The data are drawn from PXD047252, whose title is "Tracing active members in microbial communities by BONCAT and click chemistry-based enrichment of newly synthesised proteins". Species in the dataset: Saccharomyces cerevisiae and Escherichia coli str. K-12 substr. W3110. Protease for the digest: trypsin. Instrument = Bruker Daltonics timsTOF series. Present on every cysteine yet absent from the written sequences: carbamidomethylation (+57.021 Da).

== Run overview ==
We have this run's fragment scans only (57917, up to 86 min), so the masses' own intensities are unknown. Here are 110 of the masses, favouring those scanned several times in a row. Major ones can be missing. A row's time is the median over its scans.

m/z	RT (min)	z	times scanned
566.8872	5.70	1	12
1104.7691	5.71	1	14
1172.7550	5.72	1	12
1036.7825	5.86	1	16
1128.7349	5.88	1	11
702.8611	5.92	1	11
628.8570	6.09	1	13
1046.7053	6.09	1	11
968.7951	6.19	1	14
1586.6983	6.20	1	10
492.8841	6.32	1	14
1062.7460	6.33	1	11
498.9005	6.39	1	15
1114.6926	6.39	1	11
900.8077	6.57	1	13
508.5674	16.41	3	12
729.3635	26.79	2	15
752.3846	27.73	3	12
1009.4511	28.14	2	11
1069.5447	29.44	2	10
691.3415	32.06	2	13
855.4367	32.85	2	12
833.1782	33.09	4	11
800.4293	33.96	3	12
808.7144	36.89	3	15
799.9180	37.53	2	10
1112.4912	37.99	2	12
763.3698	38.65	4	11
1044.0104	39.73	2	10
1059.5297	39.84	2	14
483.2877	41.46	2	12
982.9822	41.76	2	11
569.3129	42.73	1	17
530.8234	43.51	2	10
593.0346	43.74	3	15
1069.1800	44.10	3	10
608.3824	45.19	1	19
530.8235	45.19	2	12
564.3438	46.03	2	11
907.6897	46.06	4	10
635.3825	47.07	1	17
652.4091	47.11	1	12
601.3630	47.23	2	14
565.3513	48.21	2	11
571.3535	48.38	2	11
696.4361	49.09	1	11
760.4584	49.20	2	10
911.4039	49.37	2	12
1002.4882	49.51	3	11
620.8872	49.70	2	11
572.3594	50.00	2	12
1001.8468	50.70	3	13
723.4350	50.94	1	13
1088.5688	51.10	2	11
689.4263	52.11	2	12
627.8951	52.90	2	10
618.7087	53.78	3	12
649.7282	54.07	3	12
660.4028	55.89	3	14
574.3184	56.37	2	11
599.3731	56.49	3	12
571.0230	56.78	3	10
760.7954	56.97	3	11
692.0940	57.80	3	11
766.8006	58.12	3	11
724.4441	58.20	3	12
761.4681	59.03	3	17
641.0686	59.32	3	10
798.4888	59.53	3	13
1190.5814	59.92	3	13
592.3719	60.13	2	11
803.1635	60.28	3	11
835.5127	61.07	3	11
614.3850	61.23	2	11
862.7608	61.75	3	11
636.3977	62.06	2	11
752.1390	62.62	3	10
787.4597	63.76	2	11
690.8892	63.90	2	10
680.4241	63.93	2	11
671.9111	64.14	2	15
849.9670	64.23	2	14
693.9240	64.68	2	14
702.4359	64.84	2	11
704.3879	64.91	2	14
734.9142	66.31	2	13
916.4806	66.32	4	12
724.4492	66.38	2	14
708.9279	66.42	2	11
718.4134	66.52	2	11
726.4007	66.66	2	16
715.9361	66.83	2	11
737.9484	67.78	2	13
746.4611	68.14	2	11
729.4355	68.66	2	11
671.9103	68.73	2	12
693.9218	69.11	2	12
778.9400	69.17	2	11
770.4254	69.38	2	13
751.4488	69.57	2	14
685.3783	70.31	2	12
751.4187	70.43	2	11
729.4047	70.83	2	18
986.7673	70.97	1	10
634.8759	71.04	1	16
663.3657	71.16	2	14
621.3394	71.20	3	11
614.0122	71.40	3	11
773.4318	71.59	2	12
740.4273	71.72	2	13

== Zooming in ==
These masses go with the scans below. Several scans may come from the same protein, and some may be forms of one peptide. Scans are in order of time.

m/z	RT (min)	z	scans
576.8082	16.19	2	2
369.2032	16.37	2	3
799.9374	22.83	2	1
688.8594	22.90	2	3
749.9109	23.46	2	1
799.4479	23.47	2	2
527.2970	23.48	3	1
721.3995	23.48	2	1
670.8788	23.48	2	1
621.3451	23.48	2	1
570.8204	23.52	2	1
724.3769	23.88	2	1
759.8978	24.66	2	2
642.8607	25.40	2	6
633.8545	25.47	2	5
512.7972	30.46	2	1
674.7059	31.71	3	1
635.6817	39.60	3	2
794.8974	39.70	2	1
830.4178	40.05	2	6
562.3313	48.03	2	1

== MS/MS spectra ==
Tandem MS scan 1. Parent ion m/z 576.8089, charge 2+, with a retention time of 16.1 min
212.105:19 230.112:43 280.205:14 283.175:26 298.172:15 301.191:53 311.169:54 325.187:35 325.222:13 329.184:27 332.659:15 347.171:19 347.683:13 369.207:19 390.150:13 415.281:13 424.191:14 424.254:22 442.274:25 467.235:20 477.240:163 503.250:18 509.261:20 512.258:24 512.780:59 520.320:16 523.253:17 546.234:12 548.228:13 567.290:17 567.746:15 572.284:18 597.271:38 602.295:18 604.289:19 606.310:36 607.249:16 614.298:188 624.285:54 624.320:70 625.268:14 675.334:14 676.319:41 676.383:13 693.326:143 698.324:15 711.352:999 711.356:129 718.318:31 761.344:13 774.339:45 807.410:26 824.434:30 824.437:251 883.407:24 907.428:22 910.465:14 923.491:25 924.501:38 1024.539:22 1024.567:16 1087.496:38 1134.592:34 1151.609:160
Peptide: GATVLPHGTGRS
Match probability: 0.99
Next best: none
Fragment matches: 212.11 b3-18 | 230.11 b3 | 311.17 b4-18 | 329.18 b4 | 347.17 y7-18(2+) | 424.25 b5-18 | 442.27 b5 | 477.24 y5 | 512.78 y10(2+) | 597.27 y6-17 | 606.31 int(PHGTGR) | 614.30 y6 | 676.38 b7 | 711.35 y7 | 807.41 y8-17 | 824.44 y8 | 923.49 y9 | 1024.57 y10

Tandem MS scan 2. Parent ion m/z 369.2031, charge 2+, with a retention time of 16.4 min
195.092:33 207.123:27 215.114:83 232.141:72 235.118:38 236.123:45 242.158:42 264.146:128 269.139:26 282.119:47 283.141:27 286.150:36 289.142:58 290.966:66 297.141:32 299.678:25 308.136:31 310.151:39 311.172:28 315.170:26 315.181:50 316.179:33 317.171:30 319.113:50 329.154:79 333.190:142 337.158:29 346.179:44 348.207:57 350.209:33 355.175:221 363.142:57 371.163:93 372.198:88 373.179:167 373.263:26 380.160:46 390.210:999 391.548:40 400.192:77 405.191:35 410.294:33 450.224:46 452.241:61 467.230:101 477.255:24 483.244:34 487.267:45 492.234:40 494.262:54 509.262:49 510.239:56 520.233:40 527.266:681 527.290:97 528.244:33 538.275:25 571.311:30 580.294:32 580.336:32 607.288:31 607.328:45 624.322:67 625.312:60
Peptide: LPHGTGR
Match probability: 0.98
Next best: none
Fragment matches: 207.12 int(PH-28) | 215.11 y2-17 | 232.14 y2 | 235.12 int(PH) | 315.18 y3-18 | 333.19 y3 | 348.21 b3 | 372.20 y4-18 | 373.18 y4-17 | 390.21 y4 | 509.26 y5-18 | 510.24 y5-17 | 527.27 y5 | 607.29 y6-17 | 624.32 y6

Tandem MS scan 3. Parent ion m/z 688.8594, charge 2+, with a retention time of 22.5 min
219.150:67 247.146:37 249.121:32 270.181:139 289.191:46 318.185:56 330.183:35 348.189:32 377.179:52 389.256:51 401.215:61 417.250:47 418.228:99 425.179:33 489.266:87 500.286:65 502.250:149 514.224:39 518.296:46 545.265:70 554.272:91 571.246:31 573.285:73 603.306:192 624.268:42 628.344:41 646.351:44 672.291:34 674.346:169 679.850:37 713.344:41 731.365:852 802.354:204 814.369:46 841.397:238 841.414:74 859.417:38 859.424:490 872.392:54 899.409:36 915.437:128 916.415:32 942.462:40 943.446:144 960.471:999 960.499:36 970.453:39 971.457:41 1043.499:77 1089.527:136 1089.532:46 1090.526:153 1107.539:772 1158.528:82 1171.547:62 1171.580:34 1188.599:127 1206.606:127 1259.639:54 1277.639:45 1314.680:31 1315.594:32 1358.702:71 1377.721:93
Peptide: VAVFTQGANAEAAK
Match probability: 0.99
Next best: none
Fragment matches: 249.12 int(FT) | 270.18 b3 | 348.19 int(VFT) | 377.18 int(FTQ) | 389.26 a4 | 417.25 b4 | 418.23 y4 | 489.27 y5 | 500.29 b5-18 | 518.30 b5 | 545.27 y11-18(2+) | 554.27 y11(2+) | 603.31 y6 | 628.34 b6-18 | 646.35 b6 | 674.35 y7 | 679.85 prec-18(2+) | 731.37 y8 | 841.41 y9-18 | 859.42 y9 | 942.46 b10-17 | 943.45 y10-17 | 960.47 y10 | 1089.53 y11-18 | 1107.54 y11 | 1188.60 y12-18 | 1206.61 y12 | 1259.64 y13-18 | 1277.64 y13

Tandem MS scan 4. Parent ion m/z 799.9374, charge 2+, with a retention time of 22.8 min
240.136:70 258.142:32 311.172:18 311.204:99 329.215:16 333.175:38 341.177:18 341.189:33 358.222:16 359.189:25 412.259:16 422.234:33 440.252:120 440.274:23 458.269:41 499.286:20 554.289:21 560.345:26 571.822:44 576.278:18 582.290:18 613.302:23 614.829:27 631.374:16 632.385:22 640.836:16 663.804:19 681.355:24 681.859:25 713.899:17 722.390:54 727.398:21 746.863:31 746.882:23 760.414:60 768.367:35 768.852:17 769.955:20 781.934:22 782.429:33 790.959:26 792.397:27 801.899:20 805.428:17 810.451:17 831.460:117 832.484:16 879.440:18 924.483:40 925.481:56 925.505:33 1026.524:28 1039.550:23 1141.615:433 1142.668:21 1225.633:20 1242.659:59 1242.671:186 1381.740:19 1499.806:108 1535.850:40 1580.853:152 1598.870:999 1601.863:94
Peptide: VGTVTPNVAEAVKN[Deamidated]AK
Match probability: 0.95
Next best: none
Fragment matches: 240.14 b3-18 | 258.14 b3 | 311.17 int(PNV) | 333.18 y3 | 440.25 b5-18 | 458.27 b5 | 560.35 y5 | 582.29 int(PNVAEA) | 631.37 y6 | 760.41 y7 | 831.46 y8 | 1039.55 b11 | 1141.62 y11 | 1225.63 y12-17 | 1242.67 y12 | 1381.74 b14 | 1499.81 y15 | 1598.87 prec

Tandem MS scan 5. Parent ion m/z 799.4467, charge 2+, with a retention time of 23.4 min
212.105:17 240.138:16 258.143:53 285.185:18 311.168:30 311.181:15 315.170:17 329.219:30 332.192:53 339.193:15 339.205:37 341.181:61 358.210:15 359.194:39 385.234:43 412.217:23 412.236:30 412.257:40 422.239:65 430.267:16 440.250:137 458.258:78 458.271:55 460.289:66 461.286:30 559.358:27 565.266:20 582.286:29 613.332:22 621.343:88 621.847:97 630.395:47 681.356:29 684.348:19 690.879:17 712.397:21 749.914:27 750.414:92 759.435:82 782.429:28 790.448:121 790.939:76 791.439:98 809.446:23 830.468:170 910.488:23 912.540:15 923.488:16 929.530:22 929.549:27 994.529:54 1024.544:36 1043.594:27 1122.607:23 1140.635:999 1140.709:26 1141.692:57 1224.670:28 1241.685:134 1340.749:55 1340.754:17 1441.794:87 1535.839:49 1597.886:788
Compared with scan 4, the neutral mass is about 0.98 Da lighter. The peaks in common include that scan's b3 and b5. Moved by the same mass: scan 4's y3 to 332.19, y5 to 559.36, y6 to 630.40, y7 to 759.44, y8 to 830.47.
Peptide: VGTVTPNVAEAVKNAK
Match probability: 0.99
Next best: none
Fragment matches: 240.14 b3-18 | 258.14 b3 | 315.17 y3-17 | 332.19 y3 | 339.21 b4-18 | 359.19 int(GTVT) | 412.22 int(VTPN) | 430.27 a5 | 440.25 b5-18 | 458.26 b5 | 460.29 y4 | 559.36 y5 | 582.29 int(PNVAEA) | 621.34 y12(2+) | 621.85 y12(2+) M+1 | 630.40 y6 | 690.88 b14(2+) | 712.40 y14-18(2+) | 749.91 y15(2+) | 750.41 b8-18 | 759.44 y7 | 790.45 prec-18(2+) | 790.94 prec-17(2+) | 791.44 prec-17(2+) M+1 | 830.47 y8 | 929.55 y9 | 1043.59 y10 | 1122.61 y11-18 | 1140.64 y11 | 1224.67 y12-17 | 1241.69 y12 | 1340.75 y13 | 1441.79 y14 | 1597.89 prec

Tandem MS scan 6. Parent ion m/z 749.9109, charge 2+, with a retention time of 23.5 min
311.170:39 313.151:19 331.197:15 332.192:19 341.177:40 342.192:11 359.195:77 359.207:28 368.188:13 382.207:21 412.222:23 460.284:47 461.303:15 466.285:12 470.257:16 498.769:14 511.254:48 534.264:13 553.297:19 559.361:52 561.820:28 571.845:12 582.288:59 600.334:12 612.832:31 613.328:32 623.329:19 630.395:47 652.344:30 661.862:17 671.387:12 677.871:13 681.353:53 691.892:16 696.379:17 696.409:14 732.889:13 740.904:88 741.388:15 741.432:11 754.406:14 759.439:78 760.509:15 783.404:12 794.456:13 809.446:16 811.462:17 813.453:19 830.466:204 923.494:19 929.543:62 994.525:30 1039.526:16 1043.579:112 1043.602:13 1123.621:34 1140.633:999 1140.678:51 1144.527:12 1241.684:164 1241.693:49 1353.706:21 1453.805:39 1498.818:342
Compared with scan 5, the neutral mass is about 99.07 Da lighter. Recurring here: scan 5's y5, y6, y7, y8, y9, y10, y11 and y12. Moved by the same mass: scan 5's b5 to 359.20 (b4 here).
Peptide: GTVTPNVAEAVKNAK
Match probability: 0.99
Next best: none
Fragment matches: 311.17 int(PNV) | 313.15 int(TPN) | 331.20 a4 | 332.19 y3 | 341.18 b4-18 | 359.20 b4 | 382.21 int(PNVA) | 412.22 int(VTPN) | 460.28 y4 | 511.25 int(PNVAE) | 559.36 y5 | 561.82 y11-18(2+) | 582.29 int(PNVAEA) | 612.83 y12-17(2+) | 613.33 y12-17(2+) M+1 | 630.40 y6 | 661.86 y13-18(2+) | 740.90 prec-18(2+) | 741.39 prec-17(2+) | 741.43 y7-18 | 759.44 y7 | 813.45 y8-17 | 830.47 y8 | 929.54 y9 | 1039.53 b11 | 1043.58 y10 | 1123.62 y11-17 | 1140.63 y11 | 1241.68 y12 | 1498.82 prec

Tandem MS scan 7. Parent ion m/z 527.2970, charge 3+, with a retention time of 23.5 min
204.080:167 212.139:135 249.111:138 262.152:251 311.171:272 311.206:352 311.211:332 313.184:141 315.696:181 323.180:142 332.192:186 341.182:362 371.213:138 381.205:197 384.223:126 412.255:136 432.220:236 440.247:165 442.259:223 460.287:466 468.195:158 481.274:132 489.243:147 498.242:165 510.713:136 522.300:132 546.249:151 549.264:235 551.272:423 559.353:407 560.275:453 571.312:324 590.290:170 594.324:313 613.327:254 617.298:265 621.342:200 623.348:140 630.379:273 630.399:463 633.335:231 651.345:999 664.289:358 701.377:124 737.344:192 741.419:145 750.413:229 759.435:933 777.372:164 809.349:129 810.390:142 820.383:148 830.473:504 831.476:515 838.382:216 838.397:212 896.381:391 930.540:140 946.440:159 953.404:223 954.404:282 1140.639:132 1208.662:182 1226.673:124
Compared with scan 5, this peptide measures about 18.01 Da lighter. The peaks in common include that scan's y3, y4, y5, y6, y7, y8, y11 and y12(2+). Moved by the same mass: that scan's b5 to 440.25.
Peptide: VGT[Dehydrated]VTPNVAEAVKNAK
Match probability: 0.80
Next best: VGTVT[Dehydrated]PNVAEAVKNAK - 0.05; something unlisted - 0.15
The fragments leave the site open.
Fragment matches, assuming the first: 212.14 a3 | 311.17 int(PNV) | 315.70 y6(2+) | 332.19 y3 | 341.18 int(GT[Dehydrated]VT) | 371.21 y7-18(2+) | 412.26 a5 | 440.25 b5 | 460.29 y4 | 522.30 y10(2+) | 559.35 y5 | 621.34 y12(2+) | 623.35 a7 | 630.40 y6 | 633.34 b7-18 | 651.35 b7 | 741.42 y7-18 | 750.41 b8 | 759.44 y7 | 830.47 y8 | 831.48 y8 M+1 | 1140.64 y11

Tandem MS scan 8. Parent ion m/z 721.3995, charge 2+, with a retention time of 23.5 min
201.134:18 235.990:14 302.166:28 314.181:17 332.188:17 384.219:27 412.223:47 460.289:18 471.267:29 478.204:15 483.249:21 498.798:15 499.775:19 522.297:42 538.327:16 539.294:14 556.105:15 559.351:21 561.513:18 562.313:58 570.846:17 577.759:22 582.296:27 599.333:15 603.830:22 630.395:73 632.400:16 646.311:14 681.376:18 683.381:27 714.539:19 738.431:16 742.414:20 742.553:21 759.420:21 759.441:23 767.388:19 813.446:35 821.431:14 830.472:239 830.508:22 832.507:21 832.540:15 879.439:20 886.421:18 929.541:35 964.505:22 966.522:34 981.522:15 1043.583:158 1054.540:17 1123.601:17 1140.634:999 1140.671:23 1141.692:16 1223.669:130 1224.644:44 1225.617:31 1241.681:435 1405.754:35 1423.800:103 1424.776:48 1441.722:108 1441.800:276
Against scan 6, this peptide measures about 57.02 Da lighter. The peaks in common include scan 6's y5, y6, y7, y8, y9, y10, y11 and y12. Shifted by that mass: scan 6's b4 to 302.17 (b3 here).
Peptide: TVTPNVAEAVKNAK
Match probability: 0.99
Next best: none
Fragment matches: 302.17 b3 | 314.18 y3-18 | 332.19 y3 | 460.29 y4 | 522.30 y10(2+) | 559.35 y5 | 562.31 y11-17(2+) | 603.83 b12-18(2+) | 630.40 y6 | 683.38 b7 | 742.41 y7-17 | 759.44 y7 | 813.45 y8-17 | 830.47 y8 | 929.54 y9 | 964.51 b10-18 | 1043.58 y10 | 1123.60 y11-17 | 1140.63 y11 | 1223.67 y12-18 | 1224.64 b12 | 1241.68 y12 | 1441.80 prec

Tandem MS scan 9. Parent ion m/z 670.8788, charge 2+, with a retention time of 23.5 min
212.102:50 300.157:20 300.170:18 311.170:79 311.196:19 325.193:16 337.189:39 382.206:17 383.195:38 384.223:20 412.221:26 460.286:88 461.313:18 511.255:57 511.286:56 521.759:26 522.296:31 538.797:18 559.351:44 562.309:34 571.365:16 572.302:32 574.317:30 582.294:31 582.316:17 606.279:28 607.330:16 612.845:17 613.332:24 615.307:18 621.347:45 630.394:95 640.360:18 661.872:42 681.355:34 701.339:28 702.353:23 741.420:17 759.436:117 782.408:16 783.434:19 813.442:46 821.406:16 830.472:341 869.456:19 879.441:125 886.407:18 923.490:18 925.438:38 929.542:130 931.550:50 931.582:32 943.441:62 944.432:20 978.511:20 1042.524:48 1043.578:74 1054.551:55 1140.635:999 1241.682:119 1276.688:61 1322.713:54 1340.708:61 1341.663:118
Compared with scan 8, this peptide measures about 101.04 Da lighter. The peaks in common include scan 8's y6, y7, y8, y9, y10, y10(2+), y11 and y12.
Peptide: VTPNVAEAVKNAK
Match probability: 0.99
Next best: none
Fragment matches: 212.10 int(PN) | 300.16 int(VAE) | 311.17 int(PNV) | 382.21 int(PNVA) | 384.22 a4 | 412.22 b4 | 460.29 y4 | 511.29 b5 | 522.30 y10(2+) | 559.35 y5 | 562.31 b11(2+) | 621.35 y12(2+) | 630.39 y6 | 661.87 prec-18(2+) | 741.42 y7-18 | 759.44 y7 | 782.41 b8 | 813.44 y8-17 | 830.47 y8 | 929.54 y9 | 1043.58 y10 | 1140.64 y11 | 1241.68 y12

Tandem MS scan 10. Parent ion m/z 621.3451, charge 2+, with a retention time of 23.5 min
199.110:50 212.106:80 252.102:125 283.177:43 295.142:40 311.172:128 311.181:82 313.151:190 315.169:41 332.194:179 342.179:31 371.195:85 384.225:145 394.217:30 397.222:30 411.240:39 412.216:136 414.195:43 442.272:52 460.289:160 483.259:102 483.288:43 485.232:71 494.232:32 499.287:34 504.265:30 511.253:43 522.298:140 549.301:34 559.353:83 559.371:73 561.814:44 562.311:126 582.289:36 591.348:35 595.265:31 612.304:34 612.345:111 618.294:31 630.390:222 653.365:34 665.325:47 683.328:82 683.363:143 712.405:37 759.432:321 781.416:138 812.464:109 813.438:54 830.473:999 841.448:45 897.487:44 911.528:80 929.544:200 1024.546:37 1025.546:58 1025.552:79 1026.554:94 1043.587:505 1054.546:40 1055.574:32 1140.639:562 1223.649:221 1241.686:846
Against scan 9, the neutral mass is about 99.07 Da lighter. Recurring here: that scan's y5, y6, y7, y8, y9, y10, y10(2+) and y11. Shifted by that mass: that scan's b4 to 313.15 (b3 here), b5 to 412.22 (b4 here), b8 to 683.33 (b7 here).
Peptide: TPNVAEAVKNAK
Match probability: 0.99
Next best: none
Fragment matches: 199.11 b2 | 295.14 b3-18 | 311.17 int(PNV) | 313.15 b3 | 315.17 y3-17 | 332.19 y3 | 371.20 int(VAEA) | 384.23 a4 | 412.22 b4 | 460.29 y4 | 483.26 b5 | 504.27 b10-17(2+) | 511.25 int(PNVAE) | 522.30 y10(2+) | 559.35 y5 | 561.81 y11-18(2+) | 562.31 y11-17(2+) | 582.29 int(PNVAEA) | 595.27 b6-17 | 612.30 b6 | 612.35 prec-18(2+) | 630.39 y6 | 665.33 b7-18 | 683.33 b7 | 759.43 y7 | 812.46 y8-18 | 813.44 y8-17 | 830.47 y8 | 911.53 y9-18 | 929.54 y9 | 1024.55 b10 | 1026.55 y10-17 | 1043.59 y10 | 1140.64 y11 | 1241.69 prec

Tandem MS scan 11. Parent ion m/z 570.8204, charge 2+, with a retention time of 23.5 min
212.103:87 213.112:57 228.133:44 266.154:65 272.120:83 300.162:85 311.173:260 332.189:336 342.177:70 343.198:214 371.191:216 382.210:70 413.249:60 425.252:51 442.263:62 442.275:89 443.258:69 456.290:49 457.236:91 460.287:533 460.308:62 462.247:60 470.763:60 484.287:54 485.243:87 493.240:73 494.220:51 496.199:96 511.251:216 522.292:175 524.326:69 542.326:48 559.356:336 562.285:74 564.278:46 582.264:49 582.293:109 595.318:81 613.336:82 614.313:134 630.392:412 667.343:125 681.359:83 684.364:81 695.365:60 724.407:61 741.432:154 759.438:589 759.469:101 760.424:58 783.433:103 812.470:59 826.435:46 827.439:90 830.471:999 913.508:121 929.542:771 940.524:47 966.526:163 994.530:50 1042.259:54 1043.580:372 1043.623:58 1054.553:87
Compared with scan 10, this peptide measures about 101.05 Da lighter. Shared peaks include that scan's y4, y5, y6, y7, y8, y9, y10 and y10(2+). Shifted by that mass: scan 10's b3 to 212.10 (b2 here), b4 to 311.17 (b3 here), b5 to 382.21 (b4 here), b6 to 511.25 (b5 here).
Peptide: PNVAEAVKNAK
Match probability: 0.99
Next best: none
Fragment matches: 212.10 b2 | 311.17 b3 | 332.19 y3 | 371.19 int(VAEA) | 382.21 b4 | 413.25 int(AVKN) | 442.28 y4-18 | 443.26 y4-17 | 460.29 y4 | 462.25 b9(2+) | 493.24 b5-18 | 494.22 b5-17 | 511.25 b5 | 522.29 y10(2+) | 542.33 y5-17 | 559.36 y5 | 564.28 b6-18 | 582.29 b6 | 630.39 y6 | 681.36 b7 | 741.43 y7-18 | 759.44 y7 | 812.47 y8-18 | 830.47 y8 | 929.54 y9 | 994.53 b10 | 1043.58 y10

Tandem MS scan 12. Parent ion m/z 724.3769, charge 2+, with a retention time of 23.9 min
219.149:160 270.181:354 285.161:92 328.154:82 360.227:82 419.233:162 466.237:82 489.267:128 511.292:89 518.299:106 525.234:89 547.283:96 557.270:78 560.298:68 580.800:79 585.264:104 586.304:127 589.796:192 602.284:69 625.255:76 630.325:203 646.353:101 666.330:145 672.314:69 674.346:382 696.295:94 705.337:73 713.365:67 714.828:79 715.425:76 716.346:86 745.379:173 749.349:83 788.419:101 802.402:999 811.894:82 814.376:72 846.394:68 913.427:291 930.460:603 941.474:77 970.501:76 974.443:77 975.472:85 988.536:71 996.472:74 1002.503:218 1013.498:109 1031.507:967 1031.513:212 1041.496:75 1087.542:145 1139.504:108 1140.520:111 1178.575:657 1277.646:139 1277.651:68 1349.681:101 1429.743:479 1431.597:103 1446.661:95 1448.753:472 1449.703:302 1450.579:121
Relative to scan 3, the neutral mass is about 71.03 Da heavier. The peaks in common include scan 3's b3, b5 and b6. Shifted by that mass: that scan's y4 to 489.27 (y5 here), y5 to 560.30 (y6 here), y6 to 674.35 (y7 here), y7 to 745.38 (y8 here), y8 to 802.40 (y9 here).
Peptide: VAVFTQGANAEAAKA
Match probability: 0.99
Next best: none
Fragment matches: 270.18 b3 | 360.23 y4 | 489.27 y5 | 518.30 b5 | 560.30 y6 | 589.80 y12(2+) | 630.33 y13-18(2+) | 646.35 b6 | 666.33 y14-17(2+) | 674.35 y7 | 745.38 y8 | 802.40 y9 | 913.43 y10-17 | 930.46 y10 | 941.47 b10-18 | 1013.50 y11-18 | 1031.51 y11 | 1178.58 y12 | 1277.65 y13

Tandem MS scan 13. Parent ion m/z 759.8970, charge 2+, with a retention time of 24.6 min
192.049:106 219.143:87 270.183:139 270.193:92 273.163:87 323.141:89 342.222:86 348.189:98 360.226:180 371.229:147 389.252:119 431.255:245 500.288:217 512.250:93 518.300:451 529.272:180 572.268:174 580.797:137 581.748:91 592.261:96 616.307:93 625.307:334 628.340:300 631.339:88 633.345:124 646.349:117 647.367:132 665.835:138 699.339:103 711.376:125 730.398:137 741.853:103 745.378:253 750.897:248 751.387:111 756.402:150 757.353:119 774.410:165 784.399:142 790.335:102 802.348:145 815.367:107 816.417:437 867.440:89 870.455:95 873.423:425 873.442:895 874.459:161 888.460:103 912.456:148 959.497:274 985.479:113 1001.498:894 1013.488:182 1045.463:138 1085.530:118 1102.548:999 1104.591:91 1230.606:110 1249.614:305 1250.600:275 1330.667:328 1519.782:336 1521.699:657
Relative to scan 12, this peptide measures about 71.04 Da heavier. The peaks in common include that scan's b3, b5 and b6. Shifted by that mass: that scan's y6 to 631.34 (y7 here), y7 to 745.38 (y8 here), y8 to 816.42 (y9 here), y9 to 873.44 (y10 here), y10 to 1001.50 (y11 here).
Peptide: VAVFTQGANAEAAKAA
Match probability: 0.99
Next best: none
Fragment matches: 270.18 b3 | 348.19 int(VFT) | 360.23 y4 | 431.26 y5 | 500.29 b5-18 | 518.30 b5 | 616.31 y13-18(2+) | 625.31 y13(2+) | 628.34 b6-18 | 631.34 y7 | 646.35 b6 | 665.84 y14-18(2+) | 745.38 y8 | 750.90 prec-18(2+) | 751.39 prec-17(2+) | 756.40 b8-18 | 774.41 b8 | 816.42 y9 | 870.46 b9-18 | 873.44 y10 | 888.46 b9 | 959.50 b10 | 1001.50 y11 | 1085.53 y12-17 | 1102.55 y12 | 1230.61 b13 | 1249.61 y13 | 1330.67 y14-18

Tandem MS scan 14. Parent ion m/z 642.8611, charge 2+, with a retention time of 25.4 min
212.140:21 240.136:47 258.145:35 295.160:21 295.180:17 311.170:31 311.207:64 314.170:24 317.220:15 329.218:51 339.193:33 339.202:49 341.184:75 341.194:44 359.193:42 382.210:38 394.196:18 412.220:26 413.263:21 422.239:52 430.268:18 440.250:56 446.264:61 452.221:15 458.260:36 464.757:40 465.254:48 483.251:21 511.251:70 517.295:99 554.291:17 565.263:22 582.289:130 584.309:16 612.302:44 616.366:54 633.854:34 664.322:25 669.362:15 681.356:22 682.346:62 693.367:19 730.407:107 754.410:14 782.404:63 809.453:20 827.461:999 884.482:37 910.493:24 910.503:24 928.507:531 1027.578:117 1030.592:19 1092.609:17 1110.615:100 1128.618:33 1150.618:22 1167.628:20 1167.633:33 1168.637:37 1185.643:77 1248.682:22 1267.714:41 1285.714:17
Compared with scan 5, this peptide measures about 313.17 Da lighter. Shared peaks include scan 5's b3 and b5. Moved by the same mass: that scan's y6 to 317.22 (y3 here), y7 to 446.26 (y4 here), y8 to 517.30 (y5 here), y9 to 616.37 (y6 here), y10 to 730.41 (y7 here).
Peptide: VGTVTPNVAEAVK
Match probability: 0.99
Next best: none
Fragment matches: 240.14 b3-18 | 258.15 b3 | 311.17 int(PNV) | 317.22 y3 | 339.20 b4-18 | 359.19 int(GTVT) | 382.21 int(PNVA) | 412.22 int(VTPN) | 430.27 a5 | 440.25 b5-18 | 446.26 y4 | 458.26 b5 | 464.76 y9(2+) | 511.25 int(PNVAE) | 517.30 y5 | 582.29 int(PNVAEA) | 616.37 y6 | 633.85 prec-18(2+) | 669.36 b7 | 730.41 y7 | 809.45 y8-18 | 827.46 y8 | 910.50 y9-18 | 928.51 y9 | 1027.58 y10 | 1110.62 y11-18 | 1128.62 y11 | 1167.63 y12-18 | 1168.64 y12-18 M+1 | 1185.64 y12

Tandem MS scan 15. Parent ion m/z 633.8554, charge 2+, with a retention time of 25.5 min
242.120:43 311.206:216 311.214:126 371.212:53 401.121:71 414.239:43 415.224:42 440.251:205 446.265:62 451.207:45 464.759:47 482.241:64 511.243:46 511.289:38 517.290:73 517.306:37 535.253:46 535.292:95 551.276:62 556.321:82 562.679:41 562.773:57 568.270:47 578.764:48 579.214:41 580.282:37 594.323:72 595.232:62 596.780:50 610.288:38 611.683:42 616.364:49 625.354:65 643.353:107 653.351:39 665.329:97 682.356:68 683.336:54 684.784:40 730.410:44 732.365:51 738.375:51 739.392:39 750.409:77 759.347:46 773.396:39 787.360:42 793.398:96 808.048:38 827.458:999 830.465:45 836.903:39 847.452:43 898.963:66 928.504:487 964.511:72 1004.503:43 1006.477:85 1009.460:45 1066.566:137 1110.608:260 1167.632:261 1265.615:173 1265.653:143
Compared with scan 14, this peptide measures about 18.01 Da lighter. Shared peaks include scan 14's y4, y5, y6, y7, y8, y9 and y9(2+). Moved by the same mass: scan 14's b5 to 440.25, y11 to 1110.61, y12 to 1167.63.
Peptide: VGT[Dehydrated]VTPNVAEAVK
Match probability: 0.85
Next best: something unlisted - 0.15
Fragment matches: 414.24 y8(2+) | 440.25 b5 | 446.27 y4 | 464.76 y9(2+) | 517.31 y5 | 616.36 y6 | 625.35 prec-17(2+) | 730.41 y7 | 750.41 b8 | 827.46 y8 | 928.50 y9 | 1004.50 b11-17 | 1110.61 y11 | 1167.63 y12

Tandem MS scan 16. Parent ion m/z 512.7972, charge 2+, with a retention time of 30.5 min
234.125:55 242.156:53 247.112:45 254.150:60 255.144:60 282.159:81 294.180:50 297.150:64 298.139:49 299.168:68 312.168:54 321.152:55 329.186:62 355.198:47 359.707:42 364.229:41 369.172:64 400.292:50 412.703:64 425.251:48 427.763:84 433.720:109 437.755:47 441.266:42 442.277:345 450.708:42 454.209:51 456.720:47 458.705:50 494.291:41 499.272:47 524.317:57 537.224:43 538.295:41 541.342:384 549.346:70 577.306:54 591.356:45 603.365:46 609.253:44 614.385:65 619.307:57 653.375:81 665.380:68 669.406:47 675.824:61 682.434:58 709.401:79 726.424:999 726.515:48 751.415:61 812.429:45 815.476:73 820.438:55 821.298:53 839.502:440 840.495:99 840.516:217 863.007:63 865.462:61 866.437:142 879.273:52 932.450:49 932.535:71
Peptide: GQLGQVLGPR
Match probability: 0.99
Next best: none
Fragment matches: 255.14 y2-17 | 299.17 b3 | 312.17 y3-17 | 355.20 y7-17(2+) | 425.25 y4-17 | 442.28 y4 | 524.32 y5-17 | 541.34 y5 | 669.41 y6 | 709.40 y7-17 | 726.42 y7 | 839.50 y8

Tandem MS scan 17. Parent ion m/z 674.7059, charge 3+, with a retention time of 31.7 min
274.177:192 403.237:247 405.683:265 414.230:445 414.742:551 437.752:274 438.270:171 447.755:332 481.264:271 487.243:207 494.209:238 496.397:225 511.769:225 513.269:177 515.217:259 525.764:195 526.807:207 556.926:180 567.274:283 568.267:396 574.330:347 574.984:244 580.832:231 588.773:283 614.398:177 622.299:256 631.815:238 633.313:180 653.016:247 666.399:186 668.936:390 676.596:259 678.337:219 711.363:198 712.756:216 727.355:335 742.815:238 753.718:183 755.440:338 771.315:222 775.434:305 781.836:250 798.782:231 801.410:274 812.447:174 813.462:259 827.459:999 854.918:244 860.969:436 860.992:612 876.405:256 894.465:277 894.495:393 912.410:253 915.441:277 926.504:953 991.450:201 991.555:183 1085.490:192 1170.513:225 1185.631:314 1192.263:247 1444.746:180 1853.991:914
Peptide: GLMPNPKVGTVTPNVAEAVK
Match probability: 0.90
Next best: none
Fragment matches: 414.23 y8(2+) | 447.76 b9(2+) | 755.44 y15(2+) | 812.45 y16(2+) | 827.46 y8 | 860.99 y17(2+) | 894.50 b9 | 926.50 y18(2+) | 1185.63 y12

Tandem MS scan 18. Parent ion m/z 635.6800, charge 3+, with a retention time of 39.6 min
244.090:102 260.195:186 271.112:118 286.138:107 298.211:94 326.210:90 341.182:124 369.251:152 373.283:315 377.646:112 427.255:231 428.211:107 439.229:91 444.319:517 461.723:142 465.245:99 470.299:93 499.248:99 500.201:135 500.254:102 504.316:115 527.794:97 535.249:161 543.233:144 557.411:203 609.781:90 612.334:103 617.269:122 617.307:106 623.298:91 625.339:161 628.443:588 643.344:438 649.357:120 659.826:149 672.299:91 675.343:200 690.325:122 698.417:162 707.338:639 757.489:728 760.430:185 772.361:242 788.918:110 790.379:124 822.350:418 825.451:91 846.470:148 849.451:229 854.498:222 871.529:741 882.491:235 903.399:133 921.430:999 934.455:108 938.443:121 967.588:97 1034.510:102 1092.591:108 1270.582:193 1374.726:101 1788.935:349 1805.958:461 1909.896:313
Peptide: VDATKQYDINEAIALLK
Match probability: 0.99
Next best: none
Fragment matches: 260.20 y2 | 286.14 b3 | 298.21 int(IAL) | 369.25 int(AIAL) | 373.28 y3 | 427.26 y8-18(2+) | 444.32 y4 | 535.25 int(KQYD) | 557.41 y5 | 625.34 b6-18 | 628.44 y6 | 643.34 b6 | 757.49 y7 | 854.50 y8-17 | 871.53 y8 | 921.43 b8 | 967.59 y9-17 | 1034.51 b9 | 1788.94 y16-17 | 1805.96 y16

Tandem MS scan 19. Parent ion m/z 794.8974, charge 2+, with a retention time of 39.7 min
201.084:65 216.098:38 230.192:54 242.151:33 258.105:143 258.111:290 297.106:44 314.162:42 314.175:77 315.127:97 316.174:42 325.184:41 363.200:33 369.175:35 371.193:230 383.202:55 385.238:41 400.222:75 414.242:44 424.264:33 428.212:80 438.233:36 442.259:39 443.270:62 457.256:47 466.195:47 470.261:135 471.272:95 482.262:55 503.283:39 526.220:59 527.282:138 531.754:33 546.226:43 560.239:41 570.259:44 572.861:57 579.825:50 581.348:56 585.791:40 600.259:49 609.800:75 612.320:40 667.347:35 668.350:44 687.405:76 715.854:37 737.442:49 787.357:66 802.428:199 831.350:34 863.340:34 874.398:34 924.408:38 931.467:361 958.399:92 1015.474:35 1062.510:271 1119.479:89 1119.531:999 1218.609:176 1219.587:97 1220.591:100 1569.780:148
Peptide: GAELVGMEDLADQIK
Match probability: 0.99
Next best: none
Fragment matches: 242.15 int(QI) | 258.11 b3 | 315.13 int(ADQ) | 371.19 b4 | 428.21 int(LADQ) | 470.26 b5 | 503.28 y4 | 527.28 b6 | 531.75 y9(2+) | 609.80 y11(2+) | 687.41 y6 | 787.36 b8 | 802.43 y7 | 931.47 y8 | 1015.47 b10 | 1062.51 y9 | 1119.53 y10 | 1218.61 y11

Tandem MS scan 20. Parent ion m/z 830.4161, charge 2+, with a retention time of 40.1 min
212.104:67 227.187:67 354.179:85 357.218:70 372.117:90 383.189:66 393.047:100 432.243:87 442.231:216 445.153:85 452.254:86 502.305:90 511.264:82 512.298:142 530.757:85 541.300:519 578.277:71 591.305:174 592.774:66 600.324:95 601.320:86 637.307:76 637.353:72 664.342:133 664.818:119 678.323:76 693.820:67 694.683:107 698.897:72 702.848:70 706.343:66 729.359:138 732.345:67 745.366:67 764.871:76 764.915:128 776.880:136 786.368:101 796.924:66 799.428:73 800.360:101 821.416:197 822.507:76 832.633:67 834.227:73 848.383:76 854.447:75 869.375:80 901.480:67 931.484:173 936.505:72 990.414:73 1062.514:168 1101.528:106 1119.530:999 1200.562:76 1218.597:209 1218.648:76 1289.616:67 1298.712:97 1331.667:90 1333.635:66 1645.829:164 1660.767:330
Compared with scan 19, the neutral mass is about 71.04 Da heavier. Shared peaks include scan 19's y8, y9, y10 and y11. Moved by the same mass: that scan's b4 to 442.23 (b5 here), b5 to 541.30 (b6 here).
Peptide: AGAELVGMEDLADQIK
Match probability: 0.75
Next best: something unlisted - 0.25
Fragment matches: 442.23 b5 | 541.30 b6 | 729.36 b8 | 821.42 prec-18(2+) | 931.48 y8 | 1062.51 y9 | 1101.53 y10-18 | 1119.53 y10 | 1218.60 y11 | 1331.67 y12

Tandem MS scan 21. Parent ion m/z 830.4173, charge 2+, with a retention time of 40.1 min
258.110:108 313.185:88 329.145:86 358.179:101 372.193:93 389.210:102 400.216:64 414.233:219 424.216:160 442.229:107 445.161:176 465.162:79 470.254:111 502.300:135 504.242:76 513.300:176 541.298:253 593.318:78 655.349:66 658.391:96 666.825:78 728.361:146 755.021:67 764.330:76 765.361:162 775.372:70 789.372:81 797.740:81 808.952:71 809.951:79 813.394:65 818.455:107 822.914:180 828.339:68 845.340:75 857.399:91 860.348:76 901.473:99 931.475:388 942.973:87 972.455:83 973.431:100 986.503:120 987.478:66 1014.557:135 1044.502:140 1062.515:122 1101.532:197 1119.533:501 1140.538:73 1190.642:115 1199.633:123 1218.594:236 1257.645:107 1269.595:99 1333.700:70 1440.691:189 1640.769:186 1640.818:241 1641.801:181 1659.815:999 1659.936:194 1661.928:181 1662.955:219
Relative to scan 19, the neutral mass is about 71.04 Da heavier. Recurring here: that scan's y8, y9, y10 and y11. Shifted by that mass: that scan's b3 to 329.15 (b4 here), b4 to 442.23 (b5 here), b5 to 541.30 (b6 here).
Peptide: AGAELVGMEDLADQIK
Match probability: 0.90
Next best: none
Fragment matches: 258.11 int(GAE) | 329.15 b4 | 414.23 a5 | 424.22 b5-18 | 442.23 b5 | 513.30 a6 | 541.30 b6 | 931.48 y8 | 973.43 b10 | 1044.50 y9-18 | 1062.52 y9 | 1101.53 y10-18 | 1119.53 y10 | 1218.59 y11 | 1659.82 prec

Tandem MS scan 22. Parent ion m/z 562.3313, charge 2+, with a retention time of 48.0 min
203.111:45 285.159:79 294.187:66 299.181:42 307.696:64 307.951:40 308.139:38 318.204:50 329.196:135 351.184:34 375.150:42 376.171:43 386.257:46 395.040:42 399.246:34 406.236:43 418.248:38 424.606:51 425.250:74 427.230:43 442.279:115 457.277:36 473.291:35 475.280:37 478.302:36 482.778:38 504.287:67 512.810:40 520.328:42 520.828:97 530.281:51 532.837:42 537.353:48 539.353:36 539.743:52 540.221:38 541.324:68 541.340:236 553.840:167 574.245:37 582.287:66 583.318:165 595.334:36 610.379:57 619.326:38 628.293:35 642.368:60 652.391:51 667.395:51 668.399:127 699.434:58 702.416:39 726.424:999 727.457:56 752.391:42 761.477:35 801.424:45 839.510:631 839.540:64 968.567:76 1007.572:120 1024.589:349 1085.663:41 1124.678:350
Compared with scan 16, the neutral mass is about 99.07 Da heavier. Shared peaks include that scan's y4, y5, y7 and y8.
Peptide: VGQLGQVLGPR
Match probability: 0.99
Next best: none
Fragment matches: 285.16 b3 | 329.20 y3 | 425.25 y4-17 | 427.23 int(QLGQ) | 442.28 y4 | 504.29 y10-17(2+) | 541.34 y5 | 583.32 b6 | 726.42 y7 | 839.51 y8 | 1007.57 y10-17 | 1024.59 y10

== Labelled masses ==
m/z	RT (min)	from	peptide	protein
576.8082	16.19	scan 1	GATVLPHGTGRS	rplA
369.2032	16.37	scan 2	LPHGTGR	rplA
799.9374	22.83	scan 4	VGTVTPNVAEAVKN[Deamidated]AK	rplA
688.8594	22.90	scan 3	VAVFTQGANAEAAK	rplA
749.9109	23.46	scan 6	GTVTPNVAEAVKNAK	rplA
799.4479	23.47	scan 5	VGTVTPNVAEAVKNAK	rplA
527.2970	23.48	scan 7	VGT[Dehydrated]VTPNVAEAVKNAK (site uncertain)	rplA
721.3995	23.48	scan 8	TVTPNVAEAVKNAK	rplA
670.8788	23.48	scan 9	VTPNVAEAVKNAK	rplA
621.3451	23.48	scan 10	TPNVAEAVKNAK	rplA
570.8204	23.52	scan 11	PNVAEAVKNAK	rplA
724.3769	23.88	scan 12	VAVFTQGANAEAAKA	rplA
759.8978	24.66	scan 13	VAVFTQGANAEAAKAA	rplA
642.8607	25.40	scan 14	VGTVTPNVAEAVK	rplA
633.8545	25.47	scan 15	VGT[Dehydrated]VTPNVAEAVK	rplA
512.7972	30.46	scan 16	GQLGQVLGPR	rplA
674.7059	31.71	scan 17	GLMPNPKVGTVTPNVAEAVK	rplA
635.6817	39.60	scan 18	VDATKQYDINEAIALLK	rplA
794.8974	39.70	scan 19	GAELVGMEDLADQIK	rplA
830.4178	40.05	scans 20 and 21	AGAELVGMEDLADQIK	rplA
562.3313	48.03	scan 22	VGQLGQVLGPR	rplA

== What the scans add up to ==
- Scans 1, 2, 3, 4, 5, 6, 7, 8, 9, 10, 11, 12, 13, 14, 15, 16, 17, 18, 19, 21 and 22: 18 peptides of Large ribosomal subunit protein uL1 (rplA, P0A7L2). These scans cover residues 15-31, 61-72, 75-105 and 124-157 of its 234 residues. Scan 20 may belong here too.